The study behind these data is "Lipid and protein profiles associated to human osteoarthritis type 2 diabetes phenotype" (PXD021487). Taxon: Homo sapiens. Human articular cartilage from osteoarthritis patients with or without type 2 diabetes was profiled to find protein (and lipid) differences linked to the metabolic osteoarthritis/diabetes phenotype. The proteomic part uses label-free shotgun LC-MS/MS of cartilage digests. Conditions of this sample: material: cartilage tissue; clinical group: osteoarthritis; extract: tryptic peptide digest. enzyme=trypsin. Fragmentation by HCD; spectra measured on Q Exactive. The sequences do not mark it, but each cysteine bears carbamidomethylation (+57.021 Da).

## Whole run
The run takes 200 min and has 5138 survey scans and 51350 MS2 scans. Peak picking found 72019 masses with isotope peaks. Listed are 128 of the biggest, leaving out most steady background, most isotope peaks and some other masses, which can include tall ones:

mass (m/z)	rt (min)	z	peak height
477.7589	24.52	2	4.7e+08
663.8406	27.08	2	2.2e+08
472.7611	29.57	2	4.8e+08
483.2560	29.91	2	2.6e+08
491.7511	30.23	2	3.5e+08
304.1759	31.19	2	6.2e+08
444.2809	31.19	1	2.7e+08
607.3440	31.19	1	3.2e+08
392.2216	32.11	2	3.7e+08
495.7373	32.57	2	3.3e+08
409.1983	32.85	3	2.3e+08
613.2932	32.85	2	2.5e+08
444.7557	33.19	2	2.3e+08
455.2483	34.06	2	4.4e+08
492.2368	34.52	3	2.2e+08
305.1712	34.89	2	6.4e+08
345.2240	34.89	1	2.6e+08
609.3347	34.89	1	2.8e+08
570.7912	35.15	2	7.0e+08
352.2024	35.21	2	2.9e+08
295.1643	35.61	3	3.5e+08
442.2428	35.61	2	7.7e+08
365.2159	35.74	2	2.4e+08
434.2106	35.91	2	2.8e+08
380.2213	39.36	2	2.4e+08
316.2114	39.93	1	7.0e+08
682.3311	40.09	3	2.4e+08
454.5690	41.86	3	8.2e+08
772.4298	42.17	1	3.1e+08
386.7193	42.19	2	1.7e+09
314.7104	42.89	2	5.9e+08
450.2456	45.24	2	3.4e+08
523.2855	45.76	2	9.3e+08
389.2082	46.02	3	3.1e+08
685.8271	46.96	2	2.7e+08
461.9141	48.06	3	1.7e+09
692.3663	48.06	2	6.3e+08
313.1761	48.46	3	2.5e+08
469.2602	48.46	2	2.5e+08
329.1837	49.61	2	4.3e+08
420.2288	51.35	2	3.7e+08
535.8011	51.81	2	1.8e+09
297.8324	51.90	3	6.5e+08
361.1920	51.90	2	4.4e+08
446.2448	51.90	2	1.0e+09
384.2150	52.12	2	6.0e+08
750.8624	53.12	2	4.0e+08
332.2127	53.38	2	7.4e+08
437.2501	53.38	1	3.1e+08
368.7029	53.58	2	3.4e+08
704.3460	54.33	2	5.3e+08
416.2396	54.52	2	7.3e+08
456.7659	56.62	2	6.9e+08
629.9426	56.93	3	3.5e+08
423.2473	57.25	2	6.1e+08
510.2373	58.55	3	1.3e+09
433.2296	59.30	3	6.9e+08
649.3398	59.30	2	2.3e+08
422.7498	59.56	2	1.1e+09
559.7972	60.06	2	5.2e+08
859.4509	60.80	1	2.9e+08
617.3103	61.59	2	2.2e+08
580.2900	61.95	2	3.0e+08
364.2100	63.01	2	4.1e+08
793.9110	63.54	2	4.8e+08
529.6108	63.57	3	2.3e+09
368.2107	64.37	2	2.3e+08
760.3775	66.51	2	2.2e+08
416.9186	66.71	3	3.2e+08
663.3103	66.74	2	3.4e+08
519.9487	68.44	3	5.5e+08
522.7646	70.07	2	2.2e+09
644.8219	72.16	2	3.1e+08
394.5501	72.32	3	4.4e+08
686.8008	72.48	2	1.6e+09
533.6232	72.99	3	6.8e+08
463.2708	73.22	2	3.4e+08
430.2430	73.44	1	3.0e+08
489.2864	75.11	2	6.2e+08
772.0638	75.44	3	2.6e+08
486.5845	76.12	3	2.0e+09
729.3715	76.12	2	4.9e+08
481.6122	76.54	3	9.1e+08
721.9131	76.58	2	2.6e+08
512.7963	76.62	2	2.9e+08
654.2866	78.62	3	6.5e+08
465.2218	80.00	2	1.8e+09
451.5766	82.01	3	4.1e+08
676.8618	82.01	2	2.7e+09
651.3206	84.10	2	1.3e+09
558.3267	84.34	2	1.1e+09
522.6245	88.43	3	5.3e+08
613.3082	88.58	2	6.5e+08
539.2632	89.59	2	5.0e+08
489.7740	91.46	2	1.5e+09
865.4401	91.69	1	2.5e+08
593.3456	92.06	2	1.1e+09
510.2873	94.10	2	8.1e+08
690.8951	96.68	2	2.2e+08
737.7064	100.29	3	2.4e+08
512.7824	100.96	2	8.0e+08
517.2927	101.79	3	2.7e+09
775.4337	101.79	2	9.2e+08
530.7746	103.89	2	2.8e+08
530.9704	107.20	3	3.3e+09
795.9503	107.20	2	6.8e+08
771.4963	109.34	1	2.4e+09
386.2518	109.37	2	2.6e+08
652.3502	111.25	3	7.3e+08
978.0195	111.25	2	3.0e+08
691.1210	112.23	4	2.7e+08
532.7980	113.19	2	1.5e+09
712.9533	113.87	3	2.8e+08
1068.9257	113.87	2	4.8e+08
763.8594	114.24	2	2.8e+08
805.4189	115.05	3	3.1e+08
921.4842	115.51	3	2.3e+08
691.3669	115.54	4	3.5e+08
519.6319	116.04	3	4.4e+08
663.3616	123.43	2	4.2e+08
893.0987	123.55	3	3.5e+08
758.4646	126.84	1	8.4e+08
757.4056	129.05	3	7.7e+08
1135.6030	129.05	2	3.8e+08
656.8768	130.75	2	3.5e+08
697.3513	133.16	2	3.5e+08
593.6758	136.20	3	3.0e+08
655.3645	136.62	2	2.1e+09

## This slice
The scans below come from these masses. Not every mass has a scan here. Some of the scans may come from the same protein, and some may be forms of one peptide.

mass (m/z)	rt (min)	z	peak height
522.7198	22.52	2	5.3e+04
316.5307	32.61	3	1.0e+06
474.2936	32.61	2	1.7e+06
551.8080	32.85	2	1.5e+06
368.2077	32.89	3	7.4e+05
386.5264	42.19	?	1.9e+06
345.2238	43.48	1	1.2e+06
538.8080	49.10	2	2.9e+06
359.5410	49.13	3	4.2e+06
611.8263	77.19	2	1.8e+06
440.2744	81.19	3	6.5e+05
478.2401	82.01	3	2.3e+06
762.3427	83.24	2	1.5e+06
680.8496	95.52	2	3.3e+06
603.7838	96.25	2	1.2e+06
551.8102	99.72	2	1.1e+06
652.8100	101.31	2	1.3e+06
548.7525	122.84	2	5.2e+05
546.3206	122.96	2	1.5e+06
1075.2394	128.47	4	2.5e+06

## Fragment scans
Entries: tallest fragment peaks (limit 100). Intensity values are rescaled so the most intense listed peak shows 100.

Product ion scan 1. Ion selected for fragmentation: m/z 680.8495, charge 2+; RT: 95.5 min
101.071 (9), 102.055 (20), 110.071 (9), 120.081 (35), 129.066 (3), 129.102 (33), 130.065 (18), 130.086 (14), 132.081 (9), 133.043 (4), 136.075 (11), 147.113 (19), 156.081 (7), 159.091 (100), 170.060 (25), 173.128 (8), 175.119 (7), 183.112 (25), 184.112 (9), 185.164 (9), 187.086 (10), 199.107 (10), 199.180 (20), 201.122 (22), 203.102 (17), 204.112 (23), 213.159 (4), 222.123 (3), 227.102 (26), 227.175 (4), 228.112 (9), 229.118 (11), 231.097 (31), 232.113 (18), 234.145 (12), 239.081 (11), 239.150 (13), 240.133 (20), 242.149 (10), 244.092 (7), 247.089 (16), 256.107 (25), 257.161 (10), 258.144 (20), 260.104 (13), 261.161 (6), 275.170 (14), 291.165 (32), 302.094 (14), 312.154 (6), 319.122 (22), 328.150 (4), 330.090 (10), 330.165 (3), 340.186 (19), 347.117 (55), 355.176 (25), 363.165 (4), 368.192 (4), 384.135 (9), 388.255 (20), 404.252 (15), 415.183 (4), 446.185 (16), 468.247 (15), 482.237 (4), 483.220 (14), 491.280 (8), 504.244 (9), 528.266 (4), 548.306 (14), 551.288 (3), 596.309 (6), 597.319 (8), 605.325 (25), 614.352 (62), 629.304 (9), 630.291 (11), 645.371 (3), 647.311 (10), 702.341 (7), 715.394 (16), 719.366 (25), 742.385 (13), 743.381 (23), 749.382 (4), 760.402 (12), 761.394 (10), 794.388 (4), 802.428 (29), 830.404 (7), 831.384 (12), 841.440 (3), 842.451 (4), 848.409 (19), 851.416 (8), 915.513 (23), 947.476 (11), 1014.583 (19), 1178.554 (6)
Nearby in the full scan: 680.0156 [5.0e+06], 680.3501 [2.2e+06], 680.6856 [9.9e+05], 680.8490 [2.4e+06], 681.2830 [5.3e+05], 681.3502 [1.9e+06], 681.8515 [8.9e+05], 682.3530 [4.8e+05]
Likeliest peptide: WCVLSTPEIQK
Confidence in the match: 99%
Source protein: Melanotransferrin (MELTF, P08582)
Labelled peaks:
101.071  imm Q
102.055  imm E
129.102  y1-H2O
130.086  y1-NH3
133.043  imm C(cam)
147.113  y1
159.091  imm W
258.144  y2-NH3
275.170  y2
319.122  a2
328.150  int(TPE)
340.186  int(PEI)
347.117  b2
388.255  y3
415.183  int(STPE)
446.185  b3
468.247  int(PEIQ)
597.319  y5-NH3
614.352  y5
715.394  y6
802.428  y7
915.513  y8
1014.583  y9
Likely also present: QKGADFLVTEVENGGSLGSK (3+), giving y2 234.145, b2 257.161, y3 291.165, y4 404.252, y5 491.280, y6 548.306, y7 605.325, b6 647.311, y8 719.366, b7 760.402, y9 848.409, y10 947.476

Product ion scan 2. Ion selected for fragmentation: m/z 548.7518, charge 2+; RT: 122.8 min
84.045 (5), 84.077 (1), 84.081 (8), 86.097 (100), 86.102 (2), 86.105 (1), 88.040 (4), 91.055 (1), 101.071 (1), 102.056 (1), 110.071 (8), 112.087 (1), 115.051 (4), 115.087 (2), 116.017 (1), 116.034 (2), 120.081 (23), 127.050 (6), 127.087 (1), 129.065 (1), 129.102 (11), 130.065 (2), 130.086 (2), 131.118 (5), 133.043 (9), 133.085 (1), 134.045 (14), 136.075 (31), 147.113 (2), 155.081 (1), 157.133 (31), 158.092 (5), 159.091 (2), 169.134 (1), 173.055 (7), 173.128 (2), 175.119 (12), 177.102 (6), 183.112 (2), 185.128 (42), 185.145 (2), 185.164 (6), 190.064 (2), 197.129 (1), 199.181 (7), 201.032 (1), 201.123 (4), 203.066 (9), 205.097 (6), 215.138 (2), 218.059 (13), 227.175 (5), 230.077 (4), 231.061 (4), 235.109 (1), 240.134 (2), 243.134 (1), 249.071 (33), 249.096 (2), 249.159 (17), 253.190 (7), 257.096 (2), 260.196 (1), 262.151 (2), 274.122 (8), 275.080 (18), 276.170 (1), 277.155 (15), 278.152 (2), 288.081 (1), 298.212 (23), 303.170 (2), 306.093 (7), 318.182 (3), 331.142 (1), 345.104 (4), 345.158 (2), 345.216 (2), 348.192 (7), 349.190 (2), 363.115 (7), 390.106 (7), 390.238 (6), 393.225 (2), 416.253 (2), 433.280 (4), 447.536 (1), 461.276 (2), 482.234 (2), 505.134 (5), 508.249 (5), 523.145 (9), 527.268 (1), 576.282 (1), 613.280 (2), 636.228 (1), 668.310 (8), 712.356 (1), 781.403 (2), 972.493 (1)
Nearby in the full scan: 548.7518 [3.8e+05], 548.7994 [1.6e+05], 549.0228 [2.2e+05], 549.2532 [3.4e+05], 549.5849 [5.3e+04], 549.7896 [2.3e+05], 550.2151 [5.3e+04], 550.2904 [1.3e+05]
Likeliest peptide: ALLYLCGGDD
Confidence in the match: 99%
Source protein: Annexin A2 (ANXA2, P07355) (or a close relative)
Labelled peaks:
86.097  imm L/I
88.040  imm D
115.051  int(GG)
116.034  y1-H2O
133.043  imm C(cam)
134.045  y1
136.075  imm Y
157.133  a2
173.055  int(GD)
185.128  b2
190.064  int(CG-CO)
199.181  int(LL-CO)
218.059  int(CG)
227.175  int(LL)
230.077  int(GGD)
231.061  y2-H2O
249.071  y2
249.159  int(LY-CO)
274.122  int(LC)
275.080  int(CGG)
277.155  int(LY)
288.081  y3-H2O
298.212  b3
306.093  y3
331.142  int(LCG)
345.104  y4-H2O
363.115  y4
390.106  int(CGGD)
390.238  int(LLY)
433.280  a4
461.276  b4
505.134  y5-H2O
523.145  y5
636.228  y6

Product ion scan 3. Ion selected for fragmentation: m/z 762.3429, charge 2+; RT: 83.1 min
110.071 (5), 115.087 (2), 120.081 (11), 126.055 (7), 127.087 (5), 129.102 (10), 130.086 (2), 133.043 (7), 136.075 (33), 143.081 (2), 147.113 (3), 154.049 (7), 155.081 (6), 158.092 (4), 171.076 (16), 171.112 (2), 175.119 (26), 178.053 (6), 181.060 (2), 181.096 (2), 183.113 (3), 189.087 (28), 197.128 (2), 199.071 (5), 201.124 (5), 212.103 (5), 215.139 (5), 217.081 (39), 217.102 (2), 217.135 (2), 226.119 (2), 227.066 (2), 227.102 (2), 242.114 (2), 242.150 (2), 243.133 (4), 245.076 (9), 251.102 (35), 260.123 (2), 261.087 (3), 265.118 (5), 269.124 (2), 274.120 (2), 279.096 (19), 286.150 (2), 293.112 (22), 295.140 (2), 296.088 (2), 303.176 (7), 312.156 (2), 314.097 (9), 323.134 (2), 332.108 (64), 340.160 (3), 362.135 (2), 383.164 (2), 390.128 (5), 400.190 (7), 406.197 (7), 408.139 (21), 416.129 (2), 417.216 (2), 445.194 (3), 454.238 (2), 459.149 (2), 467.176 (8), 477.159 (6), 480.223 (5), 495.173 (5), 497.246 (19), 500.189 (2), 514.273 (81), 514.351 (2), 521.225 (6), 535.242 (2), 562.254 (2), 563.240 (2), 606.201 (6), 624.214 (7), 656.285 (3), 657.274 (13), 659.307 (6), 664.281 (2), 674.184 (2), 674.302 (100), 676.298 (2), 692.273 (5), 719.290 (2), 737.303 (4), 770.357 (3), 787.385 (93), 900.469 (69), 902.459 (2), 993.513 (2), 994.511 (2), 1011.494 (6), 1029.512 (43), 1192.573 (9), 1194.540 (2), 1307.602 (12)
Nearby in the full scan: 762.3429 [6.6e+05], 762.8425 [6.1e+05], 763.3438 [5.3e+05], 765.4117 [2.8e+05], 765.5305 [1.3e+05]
Likeliest peptide: SEDYELLCPNGAR
Confidence in the match: 99%
Source protein: Melanotransferrin (MELTF, P08582)
Labelled peaks:
133.043  imm C(cam)
136.075  imm Y
158.092  y1-NH3
175.119  y1
189.087  a2
199.071  b2-H2O
212.103  int(PN)
215.139  int(EL-CO)
217.081  b2
227.066  int(ED-H2O)
243.133  int(EL)
245.076  int(ED)
251.102  int(DY-CO)
265.118  int(YE-CO)
269.124  int(PNG)
274.120  int(LC)
279.096  int(DY)
286.150  y3-NH3
293.112  int(YE)
303.176  y3
314.097  b3-H2O
332.108  b3
340.160  int(PNGA)
390.128  int(EDY-H2O)
400.190  y4-NH3
406.197  int(YEL)
408.139  int(EDY)
417.216  y4
467.176  a4
477.159  b4-H2O
495.173  b4
497.246  y5-NH3
514.273  y5
521.225  int(DYEL)
606.201  b5-H2O
624.214  b5
657.274  y6-NH3
674.302  y6
719.290  b6-H2O
737.303  b6
770.357  y7-NH3
787.385  y7
900.469  y8
1011.494  y9-H2O
1029.512  y9
1192.573  y10
1307.602  y11

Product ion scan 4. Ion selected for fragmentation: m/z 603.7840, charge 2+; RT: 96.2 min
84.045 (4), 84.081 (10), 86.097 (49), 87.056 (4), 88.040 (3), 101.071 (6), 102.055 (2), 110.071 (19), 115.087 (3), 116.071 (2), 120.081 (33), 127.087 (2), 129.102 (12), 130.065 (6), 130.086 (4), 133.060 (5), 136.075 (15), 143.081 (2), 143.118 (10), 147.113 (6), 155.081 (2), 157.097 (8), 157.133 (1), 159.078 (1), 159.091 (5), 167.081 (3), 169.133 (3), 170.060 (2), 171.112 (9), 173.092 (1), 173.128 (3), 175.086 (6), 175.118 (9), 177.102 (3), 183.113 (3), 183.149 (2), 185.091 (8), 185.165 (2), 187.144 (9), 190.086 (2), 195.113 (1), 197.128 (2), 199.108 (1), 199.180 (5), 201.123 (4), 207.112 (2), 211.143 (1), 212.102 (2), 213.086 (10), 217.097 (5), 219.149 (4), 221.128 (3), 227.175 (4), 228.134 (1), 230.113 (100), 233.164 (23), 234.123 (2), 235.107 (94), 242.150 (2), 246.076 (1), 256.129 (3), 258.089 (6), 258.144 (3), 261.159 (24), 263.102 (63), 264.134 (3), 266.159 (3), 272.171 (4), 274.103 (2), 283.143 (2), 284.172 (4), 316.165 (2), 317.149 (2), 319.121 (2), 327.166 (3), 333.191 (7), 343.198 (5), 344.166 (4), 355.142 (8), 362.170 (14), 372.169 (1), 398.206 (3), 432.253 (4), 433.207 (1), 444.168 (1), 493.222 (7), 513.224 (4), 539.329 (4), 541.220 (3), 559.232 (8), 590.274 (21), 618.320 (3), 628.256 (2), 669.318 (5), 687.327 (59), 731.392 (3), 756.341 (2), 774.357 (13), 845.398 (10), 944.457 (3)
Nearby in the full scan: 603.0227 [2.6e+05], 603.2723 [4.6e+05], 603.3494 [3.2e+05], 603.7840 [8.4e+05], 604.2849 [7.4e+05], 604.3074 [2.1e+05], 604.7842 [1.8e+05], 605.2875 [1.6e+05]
Likeliest peptide: DFVASPPCWK
Confidence in the match: 99%
Source protein: Cytokine-like protein 1 (CYTL1, Q9NRR1)
Labelled peaks:
84.081  imm K-NH3
88.040  a1
120.081  imm F
129.102  y1-H2O
130.086  y1-NH3
143.118  int(VA-CO)
147.113  y1
157.097  int(SP-CO)
159.078  int(AS)
159.091  imm W
167.081  int(SP-H2O)
171.112  int(VA)
185.091  int(SP)
195.113  int(PP)
235.107  a2
256.129  int(ASP)
258.089  int(PC)
258.144  int(VAS)
263.102  b2
316.165  y2-NH3
333.191  y2
344.166  y5^2
355.142  int(PPC)
362.170  b3
433.207  b4
444.168  int(PCW)
493.222  y3
541.220  int(PPCW)
590.274  y4
687.327  y5
756.341  y6-H2O
774.357  y6
845.398  y7
944.457  y8

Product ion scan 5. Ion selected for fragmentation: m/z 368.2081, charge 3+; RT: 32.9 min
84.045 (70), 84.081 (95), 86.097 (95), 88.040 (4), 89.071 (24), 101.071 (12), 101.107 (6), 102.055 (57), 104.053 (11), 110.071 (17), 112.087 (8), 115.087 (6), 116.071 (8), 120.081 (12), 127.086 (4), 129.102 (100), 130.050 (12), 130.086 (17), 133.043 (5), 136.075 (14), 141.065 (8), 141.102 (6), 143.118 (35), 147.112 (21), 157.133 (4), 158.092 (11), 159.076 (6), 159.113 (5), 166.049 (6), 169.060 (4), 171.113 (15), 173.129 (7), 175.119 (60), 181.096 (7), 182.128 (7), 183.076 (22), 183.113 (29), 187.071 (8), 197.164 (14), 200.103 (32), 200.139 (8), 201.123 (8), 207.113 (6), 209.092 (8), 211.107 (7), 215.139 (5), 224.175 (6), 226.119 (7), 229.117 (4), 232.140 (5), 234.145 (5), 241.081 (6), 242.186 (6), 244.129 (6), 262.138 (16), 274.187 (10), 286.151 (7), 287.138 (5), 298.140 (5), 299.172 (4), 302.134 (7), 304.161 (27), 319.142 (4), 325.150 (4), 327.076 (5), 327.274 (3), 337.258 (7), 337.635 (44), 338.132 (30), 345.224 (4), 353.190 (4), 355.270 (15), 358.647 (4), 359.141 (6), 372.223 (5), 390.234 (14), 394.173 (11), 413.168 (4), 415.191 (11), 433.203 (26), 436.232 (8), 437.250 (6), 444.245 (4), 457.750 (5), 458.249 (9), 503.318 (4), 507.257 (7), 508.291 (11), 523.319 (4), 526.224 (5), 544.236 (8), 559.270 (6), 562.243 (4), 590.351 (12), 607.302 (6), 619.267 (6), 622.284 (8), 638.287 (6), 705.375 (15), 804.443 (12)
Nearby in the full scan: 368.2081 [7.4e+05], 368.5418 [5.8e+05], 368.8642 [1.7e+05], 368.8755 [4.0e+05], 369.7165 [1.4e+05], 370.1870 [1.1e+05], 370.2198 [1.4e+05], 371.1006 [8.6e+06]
Likeliest peptide: VAQVDSLKDK
Confidence in the match: 99%
Source protein: Cytokine-like protein 1 (CYTL1, Q9NRR1)
Labelled peaks:
84.045  imm Q-NH3
84.081  imm K-NH3
86.097  imm L/I
88.040  imm D
101.071  imm Q
101.107  imm K
129.102  y1-H2O
130.086  y1-NH3
143.118  a2
147.112  y1
171.113  b2
244.129  y2-H2O
262.138  y2
299.172  b3
302.134  int(VDS)
353.190  y6^2
372.223  y3-H2O
390.234  y3
444.245  int(DSLK)
457.750  y8-H2O^2
503.318  y4
590.351  y5
705.375  y6
804.443  y7

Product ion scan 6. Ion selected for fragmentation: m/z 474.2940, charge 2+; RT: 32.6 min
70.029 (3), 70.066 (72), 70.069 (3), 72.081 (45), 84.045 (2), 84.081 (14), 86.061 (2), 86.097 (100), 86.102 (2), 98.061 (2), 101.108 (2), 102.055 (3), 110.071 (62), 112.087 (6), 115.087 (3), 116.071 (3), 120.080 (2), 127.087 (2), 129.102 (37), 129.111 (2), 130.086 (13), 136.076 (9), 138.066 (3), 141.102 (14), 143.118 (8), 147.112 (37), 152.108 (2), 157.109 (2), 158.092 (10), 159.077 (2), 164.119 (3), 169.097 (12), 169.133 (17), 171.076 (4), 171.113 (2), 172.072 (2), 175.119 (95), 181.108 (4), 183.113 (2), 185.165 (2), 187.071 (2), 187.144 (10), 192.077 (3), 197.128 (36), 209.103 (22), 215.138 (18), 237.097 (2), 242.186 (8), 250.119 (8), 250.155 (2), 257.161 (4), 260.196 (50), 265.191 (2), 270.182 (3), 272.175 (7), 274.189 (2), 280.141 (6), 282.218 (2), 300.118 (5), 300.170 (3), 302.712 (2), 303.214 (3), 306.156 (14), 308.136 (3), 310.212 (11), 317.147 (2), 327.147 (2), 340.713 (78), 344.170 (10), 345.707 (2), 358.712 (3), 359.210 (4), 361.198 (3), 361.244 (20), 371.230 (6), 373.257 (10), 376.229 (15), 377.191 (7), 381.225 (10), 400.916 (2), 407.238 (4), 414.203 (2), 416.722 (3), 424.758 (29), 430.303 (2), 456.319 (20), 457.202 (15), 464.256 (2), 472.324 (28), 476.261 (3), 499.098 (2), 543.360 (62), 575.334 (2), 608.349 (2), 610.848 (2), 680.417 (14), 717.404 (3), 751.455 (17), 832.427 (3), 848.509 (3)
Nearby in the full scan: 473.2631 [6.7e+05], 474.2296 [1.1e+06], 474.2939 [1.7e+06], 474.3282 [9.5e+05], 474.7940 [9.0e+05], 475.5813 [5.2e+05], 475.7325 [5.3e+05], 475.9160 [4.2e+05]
Likeliest peptide: VPAHAVVVR
Confidence in the match: 99%
Source protein: Melanotransferrin (MELTF, P08582)
Labelled peaks:
70.066  imm P
72.081  imm V
110.071  imm H
112.087  imm R-NH3
141.102  int(PA-CO)
143.118  int(AV-CO)
157.109  y1-H2O
158.092  y1-NH3
169.097  int(PA)
169.133  a2
171.113  int(AV)
175.119  y1
181.108  int(AH-CO)
197.128  b2
209.103  int(AH)
250.155  b3-H2O
257.161  y2-NH3
270.182  int(AVV)
274.189  y2
280.141  int(AHA)
306.156  int(PAH)
340.713  y6^2
373.257  y3
376.229  y7^2
377.191  int(PAHA)
407.238  int(HAVV)
424.758  y8^2
472.324  y4
476.261  b5
543.360  y5
575.334  b6
680.417  y6
751.455  y7
848.509  y8

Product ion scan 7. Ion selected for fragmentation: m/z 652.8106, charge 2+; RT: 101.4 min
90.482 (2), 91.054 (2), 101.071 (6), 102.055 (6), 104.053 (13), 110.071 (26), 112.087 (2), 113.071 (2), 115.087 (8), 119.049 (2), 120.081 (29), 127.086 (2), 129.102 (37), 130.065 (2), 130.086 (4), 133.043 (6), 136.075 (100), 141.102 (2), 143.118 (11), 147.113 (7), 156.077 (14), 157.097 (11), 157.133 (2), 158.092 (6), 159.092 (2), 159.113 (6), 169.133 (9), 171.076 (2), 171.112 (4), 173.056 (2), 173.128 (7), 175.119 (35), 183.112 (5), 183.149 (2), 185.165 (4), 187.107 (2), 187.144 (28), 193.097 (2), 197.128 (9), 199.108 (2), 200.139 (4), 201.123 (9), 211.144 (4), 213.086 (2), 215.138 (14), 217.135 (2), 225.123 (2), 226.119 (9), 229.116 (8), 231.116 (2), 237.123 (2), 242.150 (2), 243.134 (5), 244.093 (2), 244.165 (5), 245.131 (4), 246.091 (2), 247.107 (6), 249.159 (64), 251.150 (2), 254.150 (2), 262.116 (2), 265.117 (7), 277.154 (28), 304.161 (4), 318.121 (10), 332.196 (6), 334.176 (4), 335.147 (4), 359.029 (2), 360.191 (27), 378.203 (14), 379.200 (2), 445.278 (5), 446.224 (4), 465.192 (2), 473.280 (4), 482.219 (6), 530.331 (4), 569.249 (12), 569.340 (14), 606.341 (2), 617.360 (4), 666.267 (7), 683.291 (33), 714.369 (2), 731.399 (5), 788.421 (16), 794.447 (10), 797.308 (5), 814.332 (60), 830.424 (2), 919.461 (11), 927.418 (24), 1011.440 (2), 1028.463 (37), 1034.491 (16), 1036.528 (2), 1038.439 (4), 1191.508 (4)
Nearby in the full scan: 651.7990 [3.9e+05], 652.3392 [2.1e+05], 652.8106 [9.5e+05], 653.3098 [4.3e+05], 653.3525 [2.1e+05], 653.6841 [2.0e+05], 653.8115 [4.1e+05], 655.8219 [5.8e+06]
Likeliest peptide: LYTIMNSFCR
Confidence in the match: 99%
Source protein: Cytokine-like protein 1 (CYTL1, Q9NRR1)
Labelled peaks:
104.053  imm M
112.087  imm R-NH3
120.081  imm F
133.043  imm C(cam)
136.075  imm Y
158.092  y1-NH3
175.119  y1
187.144  int(TI-CO)
197.128  int(TI-H2O)
215.138  int(TI)
217.135  int(IM-CO)
237.123  int(YT-CO)
245.131  int(IM)
246.091  int(MN)
247.107  int(YT-H2O)
249.159  a2
265.117  int(YT)
277.154  b2
318.121  y2-NH3
335.147  y2
360.191  b3-H2O
378.203  b3
465.192  y3-NH3
473.280  b4-H2O
482.219  y3
569.249  y4
666.267  y5-NH3
683.291  y5
797.308  y6-NH3
814.332  y6
927.418  y7
1011.440  y8-NH3
1028.463  y8

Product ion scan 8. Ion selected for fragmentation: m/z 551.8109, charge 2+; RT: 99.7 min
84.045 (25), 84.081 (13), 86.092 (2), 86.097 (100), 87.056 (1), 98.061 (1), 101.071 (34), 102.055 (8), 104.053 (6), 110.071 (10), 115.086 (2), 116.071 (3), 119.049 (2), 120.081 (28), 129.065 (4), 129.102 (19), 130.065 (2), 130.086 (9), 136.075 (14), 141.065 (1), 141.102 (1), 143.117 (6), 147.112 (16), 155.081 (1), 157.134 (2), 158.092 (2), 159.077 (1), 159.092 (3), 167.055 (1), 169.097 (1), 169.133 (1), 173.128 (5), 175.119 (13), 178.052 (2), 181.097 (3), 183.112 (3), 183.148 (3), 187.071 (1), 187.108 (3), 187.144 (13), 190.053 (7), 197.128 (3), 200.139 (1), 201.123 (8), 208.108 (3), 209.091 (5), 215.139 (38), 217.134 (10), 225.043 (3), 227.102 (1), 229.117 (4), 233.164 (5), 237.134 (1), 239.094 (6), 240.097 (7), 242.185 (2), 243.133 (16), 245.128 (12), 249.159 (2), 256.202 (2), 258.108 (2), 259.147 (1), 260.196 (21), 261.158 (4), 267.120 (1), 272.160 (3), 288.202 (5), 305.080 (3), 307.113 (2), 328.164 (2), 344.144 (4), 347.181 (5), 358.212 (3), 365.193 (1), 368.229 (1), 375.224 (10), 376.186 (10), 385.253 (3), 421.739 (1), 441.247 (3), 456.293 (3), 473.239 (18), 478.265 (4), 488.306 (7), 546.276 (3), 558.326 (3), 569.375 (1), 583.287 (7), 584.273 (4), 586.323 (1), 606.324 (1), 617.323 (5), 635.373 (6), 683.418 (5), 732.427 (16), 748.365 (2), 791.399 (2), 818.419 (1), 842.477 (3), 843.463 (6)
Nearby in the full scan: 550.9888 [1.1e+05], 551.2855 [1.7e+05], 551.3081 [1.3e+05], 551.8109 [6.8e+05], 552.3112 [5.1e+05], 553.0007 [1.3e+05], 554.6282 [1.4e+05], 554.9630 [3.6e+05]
Likeliest peptide: LEQPFLDLK
Confidence in the match: 99%
Source protein: HHIP-like protein 2 (HHIPL2, Q6UWX4)
Labelled peaks:
84.045  imm E-H2O
84.081  imm K-NH3
86.097  imm L/I
101.071  imm Q
102.055  imm E
120.081  imm F
129.102  y1-H2O
130.086  y1-NH3
147.112  y1
201.123  int(LD-CO)
215.139  a2
217.134  int(PF-CO)
229.117  int(LD)
233.164  int(FL-CO)
240.097  int(EQ-H2O)
242.185  y2-H2O
243.133  b2
245.128  int(PF)
258.108  int(EQ)
260.196  y2
261.158  int(FL)
358.212  int(PFL)
375.224  y3
376.186  int(FLD)
421.739  y7-H2O^2
473.239  int(PFLD)
488.306  y4
586.323  int(PFLDL)
635.373  y5
732.427  y6
842.477  y7-H2O
843.463  y7-NH3

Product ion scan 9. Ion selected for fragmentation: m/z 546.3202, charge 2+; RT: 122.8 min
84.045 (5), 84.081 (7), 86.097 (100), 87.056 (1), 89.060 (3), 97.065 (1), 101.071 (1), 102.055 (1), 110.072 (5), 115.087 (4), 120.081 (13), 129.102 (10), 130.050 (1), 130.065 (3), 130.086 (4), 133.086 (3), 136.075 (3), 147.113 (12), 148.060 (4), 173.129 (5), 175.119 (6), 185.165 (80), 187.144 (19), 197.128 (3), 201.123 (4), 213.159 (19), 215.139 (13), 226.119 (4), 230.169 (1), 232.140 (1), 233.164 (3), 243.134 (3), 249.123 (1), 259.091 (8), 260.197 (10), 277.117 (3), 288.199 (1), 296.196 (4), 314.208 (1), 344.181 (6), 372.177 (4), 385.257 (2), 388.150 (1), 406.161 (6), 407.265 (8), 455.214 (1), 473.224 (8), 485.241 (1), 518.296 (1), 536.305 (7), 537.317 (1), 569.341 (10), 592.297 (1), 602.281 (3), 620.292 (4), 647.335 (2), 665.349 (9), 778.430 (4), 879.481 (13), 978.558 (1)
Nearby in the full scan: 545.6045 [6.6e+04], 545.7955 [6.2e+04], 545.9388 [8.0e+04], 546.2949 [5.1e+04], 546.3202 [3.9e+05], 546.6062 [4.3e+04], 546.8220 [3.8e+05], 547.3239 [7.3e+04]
Likeliest peptide: LVTLEEFLK
Confidence in the match: 99%
Source protein: Nucleobindin-2 (NUCB2, P80303)
Labelled peaks:
84.045  imm E-H2O
84.081  imm K-NH3
86.097  imm L/I
102.055  imm E
120.081  imm F
129.102  y1-H2O
130.086  y1-NH3
147.113  y1
173.129  int(VT-CO)
185.165  a2
187.144  int(TL-CO)
197.128  int(TL-H2O)
201.123  int(VT)
213.159  b2
215.139  int(TL)
243.134  int(LE)
249.123  int(EF-CO)
259.091  int(EE)
260.197  y2
277.117  int(EF)
296.196  b3-H2O
314.208  b3
344.181  int(TLE)
372.177  int(LEE)
388.150  int(EEF-H2O)
406.161  int(EEF)
407.265  y3
473.224  int(TLEE)
518.296  y4-H2O
536.305  y4
537.317  precursor-H2O^2
647.335  y5-H2O
665.349  y5
778.430  y6
879.481  y7
978.558  y8

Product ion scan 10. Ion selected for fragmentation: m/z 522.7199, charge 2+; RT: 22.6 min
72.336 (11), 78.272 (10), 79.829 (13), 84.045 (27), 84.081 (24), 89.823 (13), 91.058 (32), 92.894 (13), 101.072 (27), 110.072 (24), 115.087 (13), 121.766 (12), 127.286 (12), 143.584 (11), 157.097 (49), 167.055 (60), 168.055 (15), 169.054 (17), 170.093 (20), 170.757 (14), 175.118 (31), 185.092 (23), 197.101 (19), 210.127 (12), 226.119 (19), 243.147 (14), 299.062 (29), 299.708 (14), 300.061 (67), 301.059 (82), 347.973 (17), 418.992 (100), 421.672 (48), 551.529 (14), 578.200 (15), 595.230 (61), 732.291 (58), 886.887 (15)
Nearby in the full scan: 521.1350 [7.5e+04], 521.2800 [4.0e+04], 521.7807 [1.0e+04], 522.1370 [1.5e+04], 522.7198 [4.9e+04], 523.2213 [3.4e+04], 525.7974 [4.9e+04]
Likeliest peptide: SPQHCMER
Confidence in the match: 95%
Source protein: Melanotransferrin (MELTF, P08582)
Labelled peaks:
84.045  imm E-H2O
101.072  imm Q
110.072  imm H
157.097  a2
175.118  y1
185.092  b2
421.672  y6-H2O^2
578.200  y4-NH3
595.230  y4
732.291  y5

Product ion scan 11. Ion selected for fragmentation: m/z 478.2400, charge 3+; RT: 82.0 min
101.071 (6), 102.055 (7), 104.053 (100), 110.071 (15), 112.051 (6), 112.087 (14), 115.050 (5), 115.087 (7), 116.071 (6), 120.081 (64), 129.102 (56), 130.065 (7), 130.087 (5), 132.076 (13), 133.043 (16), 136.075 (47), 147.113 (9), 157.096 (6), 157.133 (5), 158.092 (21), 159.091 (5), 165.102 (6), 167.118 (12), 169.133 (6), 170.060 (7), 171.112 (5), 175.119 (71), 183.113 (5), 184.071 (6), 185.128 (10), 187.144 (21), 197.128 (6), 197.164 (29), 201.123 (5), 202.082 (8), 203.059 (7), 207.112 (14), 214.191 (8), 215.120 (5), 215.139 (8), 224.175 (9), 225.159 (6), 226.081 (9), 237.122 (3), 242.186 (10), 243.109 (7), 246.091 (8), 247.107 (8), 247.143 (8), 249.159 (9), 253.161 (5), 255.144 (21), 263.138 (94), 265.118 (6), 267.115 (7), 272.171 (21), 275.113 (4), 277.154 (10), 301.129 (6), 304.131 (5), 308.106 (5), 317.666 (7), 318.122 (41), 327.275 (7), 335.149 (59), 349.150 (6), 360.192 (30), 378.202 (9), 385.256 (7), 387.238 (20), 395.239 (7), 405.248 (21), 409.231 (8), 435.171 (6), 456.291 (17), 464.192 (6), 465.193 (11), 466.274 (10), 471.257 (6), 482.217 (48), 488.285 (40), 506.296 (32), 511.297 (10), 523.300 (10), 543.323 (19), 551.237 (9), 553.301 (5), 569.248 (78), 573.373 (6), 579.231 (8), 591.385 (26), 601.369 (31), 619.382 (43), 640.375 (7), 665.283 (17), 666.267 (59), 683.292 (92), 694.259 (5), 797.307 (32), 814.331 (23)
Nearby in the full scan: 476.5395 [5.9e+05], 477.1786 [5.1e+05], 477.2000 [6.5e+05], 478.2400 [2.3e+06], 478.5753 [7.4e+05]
Relative to scan 7, this peptide measures about 128.09 Da heavier. Recurring here: that scan's y1, y2, y3, y4, y5 and y6. Shifted by that mass: that scan's b2 to 405.248 (b3 here), b3 to 506.296 (b4 here).
Likeliest peptide: KLYTIMNSFCR
Confidence in the match: 99%
Source protein: Cytokine-like protein 1 (CYTL1, Q9NRR1)
Labelled peaks:
104.053  imm M
112.087  imm R-NH3
120.081  imm F
133.043  imm C(cam)
136.075  imm Y
158.092  y1-NH3
175.119  y1
184.071  int(NS-H2O)
187.144  int(TI-CO)
197.128  int(TI-H2O)
202.082  int(NS)
214.191  a2
215.139  int(TI)
224.175  b2-H2O
225.159  b2-NH3
237.122  int(YT-CO)
242.186  b2
246.091  int(MN)
247.107  int(YT-H2O)
249.159  int(LY-CO)
265.118  int(YT)
277.154  int(LY)
308.106  int(FC)
318.122  y2-NH3
335.149  y2
349.150  int(NSF)
360.192  int(LYT-H2O)
378.202  int(LYT)
387.238  b3-H2O
405.248  b3
465.193  y3-NH3
482.217  y3
488.285  b4-H2O
506.296  b4
551.237  y4-H2O
569.248  y4
591.385  a5
601.369  b5-H2O
619.382  b5
665.283  y5-H2O
666.267  y5-NH3
683.292  y5
797.307  y6-NH3
814.331  y6

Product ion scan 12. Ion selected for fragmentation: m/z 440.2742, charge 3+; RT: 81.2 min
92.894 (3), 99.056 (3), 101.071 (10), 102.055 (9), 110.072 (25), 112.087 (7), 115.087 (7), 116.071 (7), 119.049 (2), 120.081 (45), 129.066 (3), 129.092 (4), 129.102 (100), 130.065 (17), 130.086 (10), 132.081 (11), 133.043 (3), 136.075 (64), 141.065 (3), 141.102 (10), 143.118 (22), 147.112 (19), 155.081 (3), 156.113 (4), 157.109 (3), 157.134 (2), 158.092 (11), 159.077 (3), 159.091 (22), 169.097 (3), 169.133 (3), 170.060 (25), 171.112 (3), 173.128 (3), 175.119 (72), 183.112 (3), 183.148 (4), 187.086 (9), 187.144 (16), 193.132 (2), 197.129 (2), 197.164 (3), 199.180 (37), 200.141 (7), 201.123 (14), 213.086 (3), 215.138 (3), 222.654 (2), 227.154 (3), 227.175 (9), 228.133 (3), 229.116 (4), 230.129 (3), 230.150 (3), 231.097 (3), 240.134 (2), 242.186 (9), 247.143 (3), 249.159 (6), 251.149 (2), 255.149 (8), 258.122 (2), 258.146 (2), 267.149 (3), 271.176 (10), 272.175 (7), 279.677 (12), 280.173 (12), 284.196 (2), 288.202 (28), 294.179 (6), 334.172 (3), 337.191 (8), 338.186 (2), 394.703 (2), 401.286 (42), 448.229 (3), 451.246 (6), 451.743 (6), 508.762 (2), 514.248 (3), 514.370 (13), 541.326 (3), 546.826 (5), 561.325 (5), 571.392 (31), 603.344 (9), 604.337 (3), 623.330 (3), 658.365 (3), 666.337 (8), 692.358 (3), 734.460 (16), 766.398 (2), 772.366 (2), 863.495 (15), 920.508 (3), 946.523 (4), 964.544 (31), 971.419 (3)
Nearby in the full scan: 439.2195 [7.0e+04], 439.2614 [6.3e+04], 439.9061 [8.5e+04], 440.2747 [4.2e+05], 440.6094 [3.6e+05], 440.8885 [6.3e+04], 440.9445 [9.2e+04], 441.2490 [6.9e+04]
Likeliest peptide: IIKTEYGLLIR
Confidence in the match: 99%
Source protein: Semaphorin-3D (SEMA3D, O95025)
Labelled peaks:
102.055  imm E
112.087  imm R-NH3
136.075  imm Y
157.109  y1-H2O
158.092  y1-NH3
169.133  b3-H2O^2
175.119  y1
199.180  a2
227.175  b2
271.176  y2-NH3
284.196  int(GLL)
288.202  y2
401.286  y3
514.370  y4
546.826  y9^2
571.392  y5
734.460  y6
863.495  y7
964.544  y8

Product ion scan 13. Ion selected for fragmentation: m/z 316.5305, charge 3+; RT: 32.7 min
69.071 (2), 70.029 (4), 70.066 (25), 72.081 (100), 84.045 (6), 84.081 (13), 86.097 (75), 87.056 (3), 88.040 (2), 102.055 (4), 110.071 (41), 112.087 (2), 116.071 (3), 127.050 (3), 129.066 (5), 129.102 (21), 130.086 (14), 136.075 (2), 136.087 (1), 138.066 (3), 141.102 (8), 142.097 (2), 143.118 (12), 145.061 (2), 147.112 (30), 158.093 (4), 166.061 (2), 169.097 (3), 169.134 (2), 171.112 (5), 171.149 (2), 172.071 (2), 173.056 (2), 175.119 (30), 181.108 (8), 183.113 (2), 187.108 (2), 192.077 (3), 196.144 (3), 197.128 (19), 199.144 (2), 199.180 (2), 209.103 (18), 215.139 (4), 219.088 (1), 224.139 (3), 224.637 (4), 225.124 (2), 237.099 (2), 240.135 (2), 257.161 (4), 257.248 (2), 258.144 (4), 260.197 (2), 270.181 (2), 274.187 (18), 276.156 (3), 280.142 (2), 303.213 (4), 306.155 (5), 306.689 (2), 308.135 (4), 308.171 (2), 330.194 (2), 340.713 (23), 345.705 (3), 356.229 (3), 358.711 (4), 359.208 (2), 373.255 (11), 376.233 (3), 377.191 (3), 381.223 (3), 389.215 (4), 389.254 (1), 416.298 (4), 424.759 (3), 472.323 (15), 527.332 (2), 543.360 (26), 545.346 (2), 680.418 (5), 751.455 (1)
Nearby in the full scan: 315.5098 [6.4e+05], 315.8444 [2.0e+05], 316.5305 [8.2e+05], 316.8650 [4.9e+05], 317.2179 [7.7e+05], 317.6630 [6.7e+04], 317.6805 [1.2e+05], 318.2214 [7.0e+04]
Same neutral mass as scan 6, at another charge and at about the same time. The peaks in common include scan 6's y3, y4, y5, y6, y6^2, y7, y7^2 and y8^2.
Likeliest peptide: VPAHAVVVR
Confidence in the match: 99%
Source protein: Melanotransferrin (MELTF, P08582)
Labelled peaks:
70.066  imm P
72.081  imm V
110.071  imm H
112.087  imm R-NH3
141.102  int(PA-CO)
143.118  int(AV-CO)
158.093  y1-NH3
169.097  int(PA)
169.134  a2
171.112  int(AV)
171.149  int(VV-CO)
175.119  y1
181.108  int(AH-CO)
197.128  b2
199.144  int(VV)
209.103  int(AH)
257.161  y2-NH3
270.181  int(AVV)
274.187  y2
280.142  int(AHA)
306.155  int(PAH)
308.171  int(HAV)
340.713  y6^2
356.229  y3-NH3
373.255  y3
376.233  y7^2
377.191  int(PAHA)
424.759  y8^2
472.323  y4
543.360  y5
680.418  y6
751.455  y7

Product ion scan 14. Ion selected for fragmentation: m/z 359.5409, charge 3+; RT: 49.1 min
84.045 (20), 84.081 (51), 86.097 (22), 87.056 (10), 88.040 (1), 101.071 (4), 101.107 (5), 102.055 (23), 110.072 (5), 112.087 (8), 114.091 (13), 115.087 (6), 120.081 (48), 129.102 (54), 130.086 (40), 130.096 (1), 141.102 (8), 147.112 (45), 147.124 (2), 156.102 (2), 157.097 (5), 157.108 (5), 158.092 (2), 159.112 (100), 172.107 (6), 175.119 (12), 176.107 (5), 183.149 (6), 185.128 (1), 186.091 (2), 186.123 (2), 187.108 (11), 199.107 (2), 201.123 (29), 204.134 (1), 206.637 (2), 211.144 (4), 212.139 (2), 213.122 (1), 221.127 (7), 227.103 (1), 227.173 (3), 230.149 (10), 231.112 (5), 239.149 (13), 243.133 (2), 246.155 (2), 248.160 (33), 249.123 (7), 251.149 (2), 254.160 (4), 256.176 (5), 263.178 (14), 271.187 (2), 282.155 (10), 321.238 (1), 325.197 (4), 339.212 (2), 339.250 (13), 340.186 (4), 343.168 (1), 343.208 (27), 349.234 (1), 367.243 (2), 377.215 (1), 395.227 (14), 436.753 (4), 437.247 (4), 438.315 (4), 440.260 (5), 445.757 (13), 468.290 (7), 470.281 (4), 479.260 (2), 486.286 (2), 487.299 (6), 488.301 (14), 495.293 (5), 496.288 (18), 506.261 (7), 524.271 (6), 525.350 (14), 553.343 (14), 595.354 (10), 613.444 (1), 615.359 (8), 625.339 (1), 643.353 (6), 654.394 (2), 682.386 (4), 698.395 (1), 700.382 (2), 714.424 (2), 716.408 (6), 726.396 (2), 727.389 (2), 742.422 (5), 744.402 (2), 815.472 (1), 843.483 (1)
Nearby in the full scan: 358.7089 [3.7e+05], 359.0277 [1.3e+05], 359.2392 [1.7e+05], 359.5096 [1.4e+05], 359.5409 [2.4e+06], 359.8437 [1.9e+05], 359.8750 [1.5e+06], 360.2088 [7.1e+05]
Likeliest peptide: SVRPLEFTK
Confidence in the match: 99%
Source protein: Matrilin-3 (MATN3, O15232)
Labelled peaks:
84.045  imm E-H2O
84.081  imm K-NH3
86.097  imm L/I
101.107  imm K
102.055  imm E
112.087  imm R-NH3
120.081  imm F
129.102  y1-H2O
130.086  y1-NH3
147.112  y1
159.112  a2
172.107  b3^2
183.149  int(PL-CO)
187.108  b2
211.144  int(PL)
221.127  int(FT-CO)
230.149  y2-H2O
231.112  int(FT-H2O)
243.133  int(LE)
248.160  y2
249.123  int(FT)
254.160  int(RP)
256.176  int(VR)
325.197  b3-H2O
340.186  int(PLE)
343.208  b3
367.243  int(RPL)
377.215  y3-H2O
395.227  y3
436.753  y7-H2O^2
437.247  y7-NH3^2
440.260  b4
445.757  y7^2
486.286  y8-H2O^2
495.293  y8^2
496.288  int(RPLE)
506.261  y4-H2O
524.271  y4
525.350  a5
553.343  b5
654.394  a6
682.386  b6

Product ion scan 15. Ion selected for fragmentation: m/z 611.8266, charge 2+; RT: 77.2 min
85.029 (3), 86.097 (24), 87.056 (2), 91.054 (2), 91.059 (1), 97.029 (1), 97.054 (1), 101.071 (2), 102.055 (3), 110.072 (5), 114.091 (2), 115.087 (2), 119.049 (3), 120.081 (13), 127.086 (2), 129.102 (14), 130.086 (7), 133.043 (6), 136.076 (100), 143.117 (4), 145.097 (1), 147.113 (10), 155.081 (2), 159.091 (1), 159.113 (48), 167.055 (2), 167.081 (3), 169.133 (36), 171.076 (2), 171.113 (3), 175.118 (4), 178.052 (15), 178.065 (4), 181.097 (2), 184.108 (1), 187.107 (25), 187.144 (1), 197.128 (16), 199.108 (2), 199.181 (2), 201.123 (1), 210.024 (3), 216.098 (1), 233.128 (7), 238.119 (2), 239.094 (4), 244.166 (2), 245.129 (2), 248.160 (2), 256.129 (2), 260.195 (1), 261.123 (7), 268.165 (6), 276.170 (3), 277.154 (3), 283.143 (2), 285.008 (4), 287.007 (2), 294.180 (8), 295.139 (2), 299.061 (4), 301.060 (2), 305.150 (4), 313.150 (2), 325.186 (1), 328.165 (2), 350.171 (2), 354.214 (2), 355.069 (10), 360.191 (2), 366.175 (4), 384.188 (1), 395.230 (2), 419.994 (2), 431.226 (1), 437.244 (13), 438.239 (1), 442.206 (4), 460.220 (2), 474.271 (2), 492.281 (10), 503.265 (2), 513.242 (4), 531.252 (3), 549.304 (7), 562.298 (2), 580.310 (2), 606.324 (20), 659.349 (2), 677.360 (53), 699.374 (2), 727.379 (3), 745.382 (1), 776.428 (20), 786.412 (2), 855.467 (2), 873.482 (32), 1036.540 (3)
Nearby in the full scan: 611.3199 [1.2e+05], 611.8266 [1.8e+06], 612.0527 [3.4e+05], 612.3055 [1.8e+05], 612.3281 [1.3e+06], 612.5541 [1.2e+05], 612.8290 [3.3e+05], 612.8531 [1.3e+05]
Likeliest peptide: SVYPVAGGPTFK
Confidence in the match: 99%
Source protein: Semaphorin-3D (SEMA3D, O95025)
Labelled peaks:
120.081  imm F
127.086  int(GP-CO)
129.102  y1-H2O
130.086  y1-NH3
136.076  imm Y
143.117  int(VA-CO)
147.113  y1
155.081  int(GP)
159.113  a2
169.133  int(PV-CO)
171.113  int(VA)
181.097  int(PT-H2O)
187.107  b2
197.128  int(PV)
199.108  int(PT)
233.128  int(YP-CO)
238.119  int(GPT-H2O)
256.129  int(GPT)
261.123  int(YP)
268.165  int(PVA)
276.170  y2-H2O
277.154  y2-NH3
294.180  y2
313.150  int(GGPT)
325.186  int(PVAG)
350.171  b3
360.191  int(VYP)
395.230  y3
431.226  int(YPVA)
437.244  y9^2
474.271  y4-H2O
492.281  y4
549.304  y5
606.324  y6
659.349  y7-H2O
677.360  y7
776.428  y8
855.467  y9-H2O
873.482  y9
1036.540  y10

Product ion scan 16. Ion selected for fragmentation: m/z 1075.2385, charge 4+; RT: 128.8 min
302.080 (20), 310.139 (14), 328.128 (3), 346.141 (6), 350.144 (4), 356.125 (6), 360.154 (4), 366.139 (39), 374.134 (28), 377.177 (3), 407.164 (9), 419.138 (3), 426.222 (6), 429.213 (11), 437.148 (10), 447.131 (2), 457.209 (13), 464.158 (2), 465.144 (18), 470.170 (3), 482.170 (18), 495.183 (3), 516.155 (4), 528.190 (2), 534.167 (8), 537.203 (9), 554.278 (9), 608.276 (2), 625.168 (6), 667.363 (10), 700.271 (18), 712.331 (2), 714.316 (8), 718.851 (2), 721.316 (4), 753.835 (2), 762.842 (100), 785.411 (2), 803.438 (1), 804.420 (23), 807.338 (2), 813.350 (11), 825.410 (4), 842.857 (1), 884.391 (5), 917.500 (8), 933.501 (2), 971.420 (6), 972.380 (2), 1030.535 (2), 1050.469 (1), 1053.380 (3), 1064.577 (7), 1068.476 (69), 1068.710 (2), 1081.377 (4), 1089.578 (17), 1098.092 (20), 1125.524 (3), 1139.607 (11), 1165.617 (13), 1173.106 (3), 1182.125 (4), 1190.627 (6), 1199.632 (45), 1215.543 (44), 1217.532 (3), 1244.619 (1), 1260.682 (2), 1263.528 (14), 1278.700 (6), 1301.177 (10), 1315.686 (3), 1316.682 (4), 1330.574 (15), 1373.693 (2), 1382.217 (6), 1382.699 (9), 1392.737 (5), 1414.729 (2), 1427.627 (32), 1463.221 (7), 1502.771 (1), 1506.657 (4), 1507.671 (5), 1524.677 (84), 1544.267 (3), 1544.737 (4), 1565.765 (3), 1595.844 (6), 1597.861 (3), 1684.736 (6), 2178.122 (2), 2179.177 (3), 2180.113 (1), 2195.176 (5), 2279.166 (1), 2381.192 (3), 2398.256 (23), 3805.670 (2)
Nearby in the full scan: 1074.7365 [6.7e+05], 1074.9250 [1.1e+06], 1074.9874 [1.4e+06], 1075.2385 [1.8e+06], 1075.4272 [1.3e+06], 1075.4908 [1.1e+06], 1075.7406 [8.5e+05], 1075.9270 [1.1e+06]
Likeliest peptide: not identified

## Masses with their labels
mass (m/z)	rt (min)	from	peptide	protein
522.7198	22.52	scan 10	SPQHCMER	MELTF
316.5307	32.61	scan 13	VPAHAVVVR	MELTF
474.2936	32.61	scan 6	VPAHAVVVR	MELTF
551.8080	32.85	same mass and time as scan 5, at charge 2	VAQVDSLKDK	CYTL1
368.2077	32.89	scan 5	VAQVDSLKDK	CYTL1
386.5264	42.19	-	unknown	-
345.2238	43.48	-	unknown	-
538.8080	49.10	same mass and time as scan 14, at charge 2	SVRPLEFTK	MATN3
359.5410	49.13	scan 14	SVRPLEFTK	MATN3
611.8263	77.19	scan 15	SVYPVAGGPTFK	SEMA3D
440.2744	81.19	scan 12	IIKTEYGLLIR	SEMA3D
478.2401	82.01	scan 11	KLYTIMNSFCR	CYTL1
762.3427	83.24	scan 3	SEDYELLCPNGAR	MELTF
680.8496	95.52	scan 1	WCVLSTPEIQK	MELTF
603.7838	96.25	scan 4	DFVASPPCWK	CYTL1
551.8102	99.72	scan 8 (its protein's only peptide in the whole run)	LEQPFLDLK	HHIPL2 (rests on one peptide)
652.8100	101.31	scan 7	LYTIMNSFCR	CYTL1
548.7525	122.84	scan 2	ALLYLCGGDD	ANXA2 (or a close relative)
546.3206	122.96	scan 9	LVTLEEFLK	NUCB2
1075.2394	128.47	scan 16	unknown	-

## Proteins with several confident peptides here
- Scans 1, 3, 6, 10 and 13: 4 peptides of Melanotransferrin (MELTF, P08582). These scans cover residues 276-284, 368-378, 402-409 and 596-608 of its 738 residues.
- Scans 4, 5, 7 and 11: 4 peptides of Cytokine-like protein 1 (CYTL1, Q9NRR1). These scans cover residues 76-95 and 98-108 of its 136 residues.
- Scans 12 and 15: 2 peptides of Semaphorin-3D (SEMA3D, O95025). These scans cover residues 430-441 and 643-653 of its 777 residues.